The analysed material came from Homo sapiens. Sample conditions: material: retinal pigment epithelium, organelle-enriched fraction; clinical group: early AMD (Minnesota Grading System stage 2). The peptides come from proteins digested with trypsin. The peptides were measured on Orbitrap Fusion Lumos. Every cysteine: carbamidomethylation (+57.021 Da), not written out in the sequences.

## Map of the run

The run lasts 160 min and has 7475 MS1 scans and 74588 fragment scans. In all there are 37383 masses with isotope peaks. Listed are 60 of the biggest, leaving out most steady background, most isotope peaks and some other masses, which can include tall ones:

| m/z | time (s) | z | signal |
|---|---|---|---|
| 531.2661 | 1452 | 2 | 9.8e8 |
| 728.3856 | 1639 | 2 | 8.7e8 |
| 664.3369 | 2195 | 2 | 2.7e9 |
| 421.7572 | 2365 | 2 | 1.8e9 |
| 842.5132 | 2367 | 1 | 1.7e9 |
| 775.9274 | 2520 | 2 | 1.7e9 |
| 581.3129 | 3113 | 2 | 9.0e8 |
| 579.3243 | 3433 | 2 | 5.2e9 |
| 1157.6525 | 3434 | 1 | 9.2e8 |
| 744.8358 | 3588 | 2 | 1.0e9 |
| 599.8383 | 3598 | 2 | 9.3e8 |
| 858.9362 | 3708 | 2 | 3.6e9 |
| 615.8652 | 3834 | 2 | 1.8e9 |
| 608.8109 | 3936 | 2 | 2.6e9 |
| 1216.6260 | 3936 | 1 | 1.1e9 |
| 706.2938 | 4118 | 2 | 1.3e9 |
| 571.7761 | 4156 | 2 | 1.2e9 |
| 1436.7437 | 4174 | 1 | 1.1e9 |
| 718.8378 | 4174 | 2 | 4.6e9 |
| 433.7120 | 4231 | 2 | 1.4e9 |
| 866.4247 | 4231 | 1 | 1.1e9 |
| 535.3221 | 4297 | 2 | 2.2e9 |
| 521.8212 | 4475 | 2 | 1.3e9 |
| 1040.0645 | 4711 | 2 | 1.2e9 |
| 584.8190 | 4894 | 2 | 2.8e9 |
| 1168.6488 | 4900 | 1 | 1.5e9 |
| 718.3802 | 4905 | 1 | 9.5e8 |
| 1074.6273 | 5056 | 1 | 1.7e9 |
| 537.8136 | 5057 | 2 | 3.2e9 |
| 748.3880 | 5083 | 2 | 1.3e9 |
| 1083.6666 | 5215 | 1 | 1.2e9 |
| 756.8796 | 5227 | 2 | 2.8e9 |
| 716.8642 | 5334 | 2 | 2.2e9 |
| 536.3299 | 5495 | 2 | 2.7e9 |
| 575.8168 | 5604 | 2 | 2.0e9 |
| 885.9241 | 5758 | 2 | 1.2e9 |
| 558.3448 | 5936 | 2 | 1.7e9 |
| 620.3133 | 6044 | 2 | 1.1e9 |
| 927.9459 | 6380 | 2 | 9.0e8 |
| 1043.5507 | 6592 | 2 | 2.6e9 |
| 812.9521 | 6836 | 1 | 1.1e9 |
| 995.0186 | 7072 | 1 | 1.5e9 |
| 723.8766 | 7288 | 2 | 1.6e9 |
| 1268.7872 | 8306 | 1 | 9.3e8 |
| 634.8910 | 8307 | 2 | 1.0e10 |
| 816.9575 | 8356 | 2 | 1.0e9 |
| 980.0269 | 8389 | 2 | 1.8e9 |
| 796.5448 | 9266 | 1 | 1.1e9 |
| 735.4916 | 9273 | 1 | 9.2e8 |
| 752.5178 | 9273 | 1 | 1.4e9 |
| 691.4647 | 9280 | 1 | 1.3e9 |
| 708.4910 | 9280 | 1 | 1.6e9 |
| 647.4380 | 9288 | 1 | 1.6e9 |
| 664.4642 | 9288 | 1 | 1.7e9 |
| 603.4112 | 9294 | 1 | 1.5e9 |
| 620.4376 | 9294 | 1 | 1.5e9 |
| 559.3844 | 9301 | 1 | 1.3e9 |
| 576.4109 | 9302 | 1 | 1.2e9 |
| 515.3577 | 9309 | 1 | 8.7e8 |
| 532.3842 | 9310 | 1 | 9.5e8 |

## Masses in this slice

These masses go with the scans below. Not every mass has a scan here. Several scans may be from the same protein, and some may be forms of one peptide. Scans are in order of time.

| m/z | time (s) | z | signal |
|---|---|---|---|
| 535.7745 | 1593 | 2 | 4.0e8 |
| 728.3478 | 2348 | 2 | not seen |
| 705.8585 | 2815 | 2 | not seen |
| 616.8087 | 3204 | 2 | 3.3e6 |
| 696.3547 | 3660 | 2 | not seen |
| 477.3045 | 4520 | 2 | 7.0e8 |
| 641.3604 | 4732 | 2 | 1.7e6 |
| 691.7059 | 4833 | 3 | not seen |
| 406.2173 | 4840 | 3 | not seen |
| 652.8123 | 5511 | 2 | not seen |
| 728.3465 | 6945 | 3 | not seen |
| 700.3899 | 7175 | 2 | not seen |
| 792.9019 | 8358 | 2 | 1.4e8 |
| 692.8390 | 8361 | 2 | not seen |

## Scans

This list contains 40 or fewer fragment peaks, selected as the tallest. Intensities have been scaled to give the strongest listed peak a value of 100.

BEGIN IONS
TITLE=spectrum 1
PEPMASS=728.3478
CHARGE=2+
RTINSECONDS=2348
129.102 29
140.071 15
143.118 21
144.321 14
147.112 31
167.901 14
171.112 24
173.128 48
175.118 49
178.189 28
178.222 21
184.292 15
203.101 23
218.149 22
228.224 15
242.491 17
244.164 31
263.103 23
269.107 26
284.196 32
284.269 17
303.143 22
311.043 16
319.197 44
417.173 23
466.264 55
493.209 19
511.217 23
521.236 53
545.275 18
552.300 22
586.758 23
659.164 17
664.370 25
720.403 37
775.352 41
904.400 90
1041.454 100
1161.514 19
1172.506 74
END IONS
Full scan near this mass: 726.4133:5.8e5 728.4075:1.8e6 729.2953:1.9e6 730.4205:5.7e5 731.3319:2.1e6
Plausible peptides:
1. GLIMHEEENLDR | 0.99
Source protein: Nesprin-2 (SYNE2, Q8WXH0)
Marked peaks:
1041.45 y8
904.40 y7
1172.51 y9
521.24 y8²⁺
175.12 y1
775.35 y6
284.20 b3
269.11 MH internal
171.11 b2
586.76 y9²⁺
552.30 b5
143.12 a2

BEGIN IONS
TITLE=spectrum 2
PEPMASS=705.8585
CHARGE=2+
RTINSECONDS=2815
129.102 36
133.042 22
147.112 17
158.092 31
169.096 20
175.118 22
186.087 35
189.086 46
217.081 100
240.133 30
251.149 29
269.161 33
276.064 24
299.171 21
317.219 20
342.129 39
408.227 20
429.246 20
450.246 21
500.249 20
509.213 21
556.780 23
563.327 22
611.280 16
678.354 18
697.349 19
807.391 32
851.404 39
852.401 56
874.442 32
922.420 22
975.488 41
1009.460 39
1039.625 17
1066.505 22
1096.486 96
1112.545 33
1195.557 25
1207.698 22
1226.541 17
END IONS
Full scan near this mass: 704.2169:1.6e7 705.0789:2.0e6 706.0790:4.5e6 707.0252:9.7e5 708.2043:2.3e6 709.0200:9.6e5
Plausible peptides:
1. NAIHTFVQSGSHL | 0.99
Source protein: Catalase (CAT, P04040)
Marked peaks:
975.49 y9
186.09 b2
1112.55 y10
269.16 y2
874.44 y8
158.09 a2
251.15 y2-H2O
556.78 y10²⁺
299.17 b3
500.25 y5
697.35 precursor-NH3²⁺
611.28 y6-NH3

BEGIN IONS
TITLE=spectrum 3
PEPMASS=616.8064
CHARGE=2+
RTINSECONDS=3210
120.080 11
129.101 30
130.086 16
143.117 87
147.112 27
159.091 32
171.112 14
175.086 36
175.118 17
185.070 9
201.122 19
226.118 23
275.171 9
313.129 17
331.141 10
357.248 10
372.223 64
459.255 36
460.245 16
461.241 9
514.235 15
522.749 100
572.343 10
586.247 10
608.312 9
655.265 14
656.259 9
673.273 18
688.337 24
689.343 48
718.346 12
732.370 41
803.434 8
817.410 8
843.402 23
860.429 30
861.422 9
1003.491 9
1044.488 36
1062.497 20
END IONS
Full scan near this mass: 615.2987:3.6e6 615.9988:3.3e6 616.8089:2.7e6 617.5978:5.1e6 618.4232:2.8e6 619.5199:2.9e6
Plausible peptides:
1. GIW[Oxidation]QCLSPQK | 0.90
Source protein: RPE-retinal G protein-coupled receptor (RGR, P47804)
Marked peaks:
522.75 y8-H2O²⁺
143.12 a2
372.22 y3
732.37 y6
1044.49 y8-H2O
459.26 y4
159.09 W immonium
129.10 y1-H2O
860.43 y7
147.11 y1
843.40 y7-NH3
226.12 PQ internal
1062.50 y8
201.12 LS internal
130.09 y1-NH3
171.11 b2
331.14 W[Oxidation]Q internal
572.34 y5
275.17 y2

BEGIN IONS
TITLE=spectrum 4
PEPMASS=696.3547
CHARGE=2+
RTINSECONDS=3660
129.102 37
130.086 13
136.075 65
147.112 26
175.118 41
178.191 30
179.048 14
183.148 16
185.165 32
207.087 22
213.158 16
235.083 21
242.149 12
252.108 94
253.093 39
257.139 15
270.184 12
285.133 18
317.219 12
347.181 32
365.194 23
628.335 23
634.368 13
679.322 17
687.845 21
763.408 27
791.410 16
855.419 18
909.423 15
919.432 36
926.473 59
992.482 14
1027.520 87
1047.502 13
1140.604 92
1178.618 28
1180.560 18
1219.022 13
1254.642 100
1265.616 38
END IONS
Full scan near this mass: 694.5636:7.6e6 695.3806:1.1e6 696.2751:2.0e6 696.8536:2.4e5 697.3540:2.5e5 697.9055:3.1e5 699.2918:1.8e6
Plausible peptides:
1. HNLTYEFLQAR | 0.99
Source protein: H(+)/Cl(-) exchange transporter 6 (CLCN6, P51797)
Marked peaks:
1254.64 y10
252.11 b2
1140.60 y9
1027.52 y8
136.08 Y immonium
926.47 y7
175.12 y1
347.18 b3-H2O
763.41 y6
365.19 b3
235.08 b2-NH3
687.85 precursor-NH3²⁺
634.37 y5
242.15 LQ internal

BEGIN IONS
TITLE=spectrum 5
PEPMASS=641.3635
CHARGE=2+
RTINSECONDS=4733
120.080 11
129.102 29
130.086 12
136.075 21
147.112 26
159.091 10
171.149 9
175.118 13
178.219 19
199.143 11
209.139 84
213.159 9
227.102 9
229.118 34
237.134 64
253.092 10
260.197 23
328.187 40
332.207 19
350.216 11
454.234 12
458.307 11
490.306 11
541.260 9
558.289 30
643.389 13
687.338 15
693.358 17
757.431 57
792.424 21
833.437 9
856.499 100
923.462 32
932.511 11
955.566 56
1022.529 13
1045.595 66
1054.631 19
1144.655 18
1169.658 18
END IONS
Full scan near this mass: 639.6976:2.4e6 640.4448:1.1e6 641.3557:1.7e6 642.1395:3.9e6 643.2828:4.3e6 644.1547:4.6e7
Plausible peptides:
1. HVLVEDVMVLK | 0.99
Source protein: Nesprin-2 (SYNE2, Q8WXH0)
Marked peaks:
209.14 a2
1045.60 y9
237.13 b2
229.12 VE internal
923.46 b8
129.10 y1-H2O
147.11 y1
260.20 y2
792.42 b7
332.21 b3-H2O
1144.66 y10
693.36 b6
1022.53 b9
130.09 y1-NH3
932.51 y8
490.31 y4
350.22 b3
833.44 y7
213.16 VL internal

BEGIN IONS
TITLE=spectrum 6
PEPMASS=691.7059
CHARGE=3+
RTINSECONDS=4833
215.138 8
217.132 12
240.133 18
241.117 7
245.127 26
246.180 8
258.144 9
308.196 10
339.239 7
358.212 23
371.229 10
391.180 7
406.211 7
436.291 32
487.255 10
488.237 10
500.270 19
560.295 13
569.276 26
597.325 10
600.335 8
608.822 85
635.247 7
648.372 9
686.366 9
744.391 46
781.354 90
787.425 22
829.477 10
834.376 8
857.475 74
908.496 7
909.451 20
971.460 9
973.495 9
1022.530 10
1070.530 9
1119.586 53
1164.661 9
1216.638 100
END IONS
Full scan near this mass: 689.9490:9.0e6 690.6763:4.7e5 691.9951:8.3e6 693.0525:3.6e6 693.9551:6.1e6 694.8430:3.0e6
Plausible peptides:
1. KEIEPFLPPLKPDYCVK | 0.99
Source protein: Retinol dehydrogenase 10 (RDH10, Q8IZV5)
Marked peaks:
1216.64 y10
781.35 y6
608.82 y10²⁺
857.48 b7
1119.59 y9
744.39 b6
436.29 PPLK internal
245.13 PF internal
569.28 y4
358.21 PFL internal
787.43 y13²⁺
909.45 y7
500.27 b4
240.13 b2-H2O
560.30 y9²⁺
217.13 PF-CO internal
308.20 LPP internal
1022.53 y8
597.33 b5
829.48 a7
371.23 b3
487.26 IEPF internal
258.14 b2
648.37 PPLKPD internal
1164.66 b10
246.18 y2
908.50 y15²⁺
635.25 PDYCV internal
339.24 PLK internal
241.12 b2-NH3
391.18 y6²⁺
406.21 y3

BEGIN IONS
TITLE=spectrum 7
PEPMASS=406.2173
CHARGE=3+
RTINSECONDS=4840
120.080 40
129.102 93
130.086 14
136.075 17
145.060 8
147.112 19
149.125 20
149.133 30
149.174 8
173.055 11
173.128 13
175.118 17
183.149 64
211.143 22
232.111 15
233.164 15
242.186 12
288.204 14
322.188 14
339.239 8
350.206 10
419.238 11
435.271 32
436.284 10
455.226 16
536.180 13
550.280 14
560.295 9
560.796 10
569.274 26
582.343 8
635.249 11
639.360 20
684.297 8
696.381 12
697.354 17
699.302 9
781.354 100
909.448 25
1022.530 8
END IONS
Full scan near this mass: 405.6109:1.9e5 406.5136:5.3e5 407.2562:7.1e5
Relative to scan 6, the neutral mass is about 856.47 Da lighter. Recurring here: scan 6's y4, y6, y7, y8 and y9²⁺.
Plausible peptides:
1. PPLKPDYCVK | 0.99
Source protein: Retinol dehydrogenase 10 (RDH10, Q8IZV5)
Marked peaks:
781.35 y6
129.10 y1-H2O
569.27 y4
909.45 y7
147.11 y1
136.08 Y immonium
455.23 y7²⁺
130.09 y1-NH3
536.18 PDYC internal
635.25 PDYCV internal
560.80 y9²⁺+i
560.30 y9²⁺
1022.53 y8
339.24 PLK internal
684.30 y5

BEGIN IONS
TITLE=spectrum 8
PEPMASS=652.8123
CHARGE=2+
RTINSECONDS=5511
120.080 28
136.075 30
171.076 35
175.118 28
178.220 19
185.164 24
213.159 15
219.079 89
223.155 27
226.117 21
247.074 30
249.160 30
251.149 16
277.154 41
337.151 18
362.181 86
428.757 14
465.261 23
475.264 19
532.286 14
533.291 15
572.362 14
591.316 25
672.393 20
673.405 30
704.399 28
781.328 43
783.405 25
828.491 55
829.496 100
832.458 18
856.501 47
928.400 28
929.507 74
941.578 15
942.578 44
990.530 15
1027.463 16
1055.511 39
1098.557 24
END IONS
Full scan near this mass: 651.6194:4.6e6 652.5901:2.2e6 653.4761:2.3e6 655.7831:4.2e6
Plausible peptides:
1. DMEPQLAEMIK | 0.99
Source protein: Nesprin-2 (SYNE2, Q8WXH0)
Marked peaks:
219.08 a2
929.51 y8
247.07 b2
704.40 y6
591.32 y5
465.26 y8²⁺
832.46 y7

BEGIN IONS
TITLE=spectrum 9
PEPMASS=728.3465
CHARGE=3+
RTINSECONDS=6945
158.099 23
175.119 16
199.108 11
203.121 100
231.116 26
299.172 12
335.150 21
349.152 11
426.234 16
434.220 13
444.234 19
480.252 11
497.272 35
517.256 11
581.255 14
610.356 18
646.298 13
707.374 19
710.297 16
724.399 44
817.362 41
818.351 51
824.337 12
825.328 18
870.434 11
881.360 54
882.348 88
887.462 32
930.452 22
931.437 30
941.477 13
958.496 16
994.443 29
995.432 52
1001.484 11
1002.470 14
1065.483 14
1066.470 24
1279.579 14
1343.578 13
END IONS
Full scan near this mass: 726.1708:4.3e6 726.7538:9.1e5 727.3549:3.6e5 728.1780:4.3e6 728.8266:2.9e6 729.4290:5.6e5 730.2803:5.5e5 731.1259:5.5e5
Plausible peptides:
1. MVPTINAINYALGN[Deamidated]EM[Oxidation]VCR | 0.90
Source protein: RPE-retinal G protein-coupled receptor (RGR, P47804)
Marked peaks:
203.12 a2
882.35 y7
995.43 y8
818.35 y7-CH4SO
497.27 PTINA internal
931.44 y8-CH4SO
231.12 b2
1066.47 y9
335.15 y2
610.36 PTINAI internal
825.33 y6
175.12 y1
710.30 y5
426.23 PTIN internal
581.26 y4
1279.58 y11-CH4SO
1002.47 y9-CH4SO
1343.58 y11
434.22 y3
646.30 y5-CH4SO
299.17 INA internal
349.15 NYA internal
517.26 y4-CH4SO

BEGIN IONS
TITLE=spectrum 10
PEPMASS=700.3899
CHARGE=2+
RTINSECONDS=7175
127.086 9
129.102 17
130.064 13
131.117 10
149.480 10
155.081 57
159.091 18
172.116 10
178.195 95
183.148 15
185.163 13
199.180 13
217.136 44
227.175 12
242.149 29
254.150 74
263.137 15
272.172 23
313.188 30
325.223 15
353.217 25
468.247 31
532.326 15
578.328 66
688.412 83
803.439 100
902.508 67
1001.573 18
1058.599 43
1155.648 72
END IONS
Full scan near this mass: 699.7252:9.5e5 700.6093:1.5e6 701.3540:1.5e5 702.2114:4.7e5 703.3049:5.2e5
Plausible peptides:
1. MIPGVVDGVFLPR | 0.99
Source protein: Cocaine esterase (CES2, O00748)
Marked peaks:
803.44 y7
688.41 y6
254.15 PGV internal
1155.65 y11
902.51 y8
578.33 y11²⁺
155.08 PG internal
217.14 a2
1058.60 y10
468.25 PGVVD internal
353.22 PGVV internal
272.17 y2
1001.57 y9
532.33 y4
127.09 PG-CO internal

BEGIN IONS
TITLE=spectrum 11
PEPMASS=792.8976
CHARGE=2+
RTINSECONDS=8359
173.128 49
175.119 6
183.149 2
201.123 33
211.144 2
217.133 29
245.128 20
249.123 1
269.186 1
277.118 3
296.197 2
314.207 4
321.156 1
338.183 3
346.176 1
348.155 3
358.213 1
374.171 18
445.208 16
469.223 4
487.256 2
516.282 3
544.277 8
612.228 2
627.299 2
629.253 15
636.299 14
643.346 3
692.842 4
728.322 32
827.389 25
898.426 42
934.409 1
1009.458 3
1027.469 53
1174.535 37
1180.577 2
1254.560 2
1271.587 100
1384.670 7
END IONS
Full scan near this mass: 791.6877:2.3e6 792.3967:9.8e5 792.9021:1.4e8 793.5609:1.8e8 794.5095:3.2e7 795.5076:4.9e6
Plausible peptides:
1. SILPFEAVVCMYR | 0.99
Source protein: Retinol dehydrogenase 10 (RDH10, Q8IZV5)
Marked peaks:
1271.59 y10
1027.47 y8
173.13 a2
898.43 y7
1174.54 y9
201.12 b2
728.32 y5
217.13 PF-CO internal
827.39 y6
245.13 PF internal
374.17 PFE internal
445.21 PFEA internal
629.25 y4
636.30 y10²⁺
544.28 PFEAV internal
1384.67 y11
175.12 y1
469.22 y3
692.84 y11²⁺
314.21 b3
348.16 FEA internal
277.12 FE internal
1009.46 y8-H2O
338.18 y2
643.35 PFEAVV internal
211.14 LP internal
183.15 LP-CO internal
612.23 y4-NH3
1254.56 y10-NH3
627.30 y10-H2O²⁺
487.26 LPFE internal
296.20 b3-H2O
321.16 y2-NH3
249.12 FE-CO internal
358.21 LPF internal

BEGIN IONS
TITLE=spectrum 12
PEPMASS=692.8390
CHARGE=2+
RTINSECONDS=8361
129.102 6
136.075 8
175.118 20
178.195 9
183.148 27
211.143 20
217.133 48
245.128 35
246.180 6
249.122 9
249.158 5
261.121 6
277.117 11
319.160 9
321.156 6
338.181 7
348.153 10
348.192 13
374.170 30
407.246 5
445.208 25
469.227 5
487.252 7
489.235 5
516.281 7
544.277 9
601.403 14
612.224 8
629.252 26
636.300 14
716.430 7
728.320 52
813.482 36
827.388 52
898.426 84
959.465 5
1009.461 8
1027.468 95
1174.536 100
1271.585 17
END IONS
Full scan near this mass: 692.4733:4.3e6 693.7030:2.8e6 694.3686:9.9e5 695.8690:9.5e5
Compared with scan 11, this peptide measures about 200.12 Da lighter. Shared peaks include scan 11's y4, y5, y6, y7, y8, y9, y10 and y10²⁺.
Plausible peptides:
1. LPFEAVVCMYR | 0.99
Source protein: Retinol dehydrogenase 10 (RDH10, Q8IZV5)
Marked peaks:
1174.54 y9
1027.47 y8
898.43 y7
728.32 y5
827.39 y6
217.13 PF-CO internal
245.13 PF internal
374.17 PFE internal
183.15 a2
629.25 y4
445.21 PFEA internal
211.14 b2
175.12 y1
1271.59 y10
636.30 y10²⁺
277.12 FE internal
348.15 FEA internal
249.12 FE-CO internal
544.28 PFEAV internal
1009.46 y8-H2O
136.08 Y immonium
612.22 y4-NH3
487.25 b4
338.18 y2
321.16 y2-NH3
469.23 y3

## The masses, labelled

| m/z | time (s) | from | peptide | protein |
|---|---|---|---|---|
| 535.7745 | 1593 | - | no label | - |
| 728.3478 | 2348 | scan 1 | GLIMHEEENLDR | SYNE2 |
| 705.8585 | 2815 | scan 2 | NAIHTFVQSGSHL | CAT |
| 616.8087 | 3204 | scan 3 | GIW[Oxidation]QCLSPQK | RGR |
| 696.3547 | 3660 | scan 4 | HNLTYEFLQAR | CLCN6 |
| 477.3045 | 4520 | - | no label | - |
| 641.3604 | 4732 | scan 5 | HVLVEDVMVLK | SYNE2 |
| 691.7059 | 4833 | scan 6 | KEIEPFLPPLKPDYCVK | RDH10 |
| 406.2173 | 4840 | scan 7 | PPLKPDYCVK | RDH10 |
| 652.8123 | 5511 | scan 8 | DMEPQLAEMIK | SYNE2 |
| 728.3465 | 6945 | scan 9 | MVPTINAINYALGN[Deamidated]EM[Oxidation]VCR | RGR |
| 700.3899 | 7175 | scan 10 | MIPGVVDGVFLPR | CES2 |
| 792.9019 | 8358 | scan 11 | SILPFEAVVCMYR | RDH10 |
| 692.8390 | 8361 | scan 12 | LPFEAVVCMYR | RDH10 |

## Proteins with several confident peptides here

- Scans 1, 5 and 8: 3 peptides of Nesprin-2 (SYNE2, Q8WXH0). These scans cover residues 5511-5522, 5793-5803 and 5878-5888 of its 6885 residues.
- Scans 3 and 9: 2 peptides of RPE-retinal G protein-coupled receptor (RGR, P47804). These scans cover residues 256-284 of its 291 residues.
- Scans 6, 7, 11 and 12: 4 peptides of Retinol dehydrogenase 10 (RDH10, Q8IZV5). These scans cover residues 258-274 and 301-313 of its 341 residues.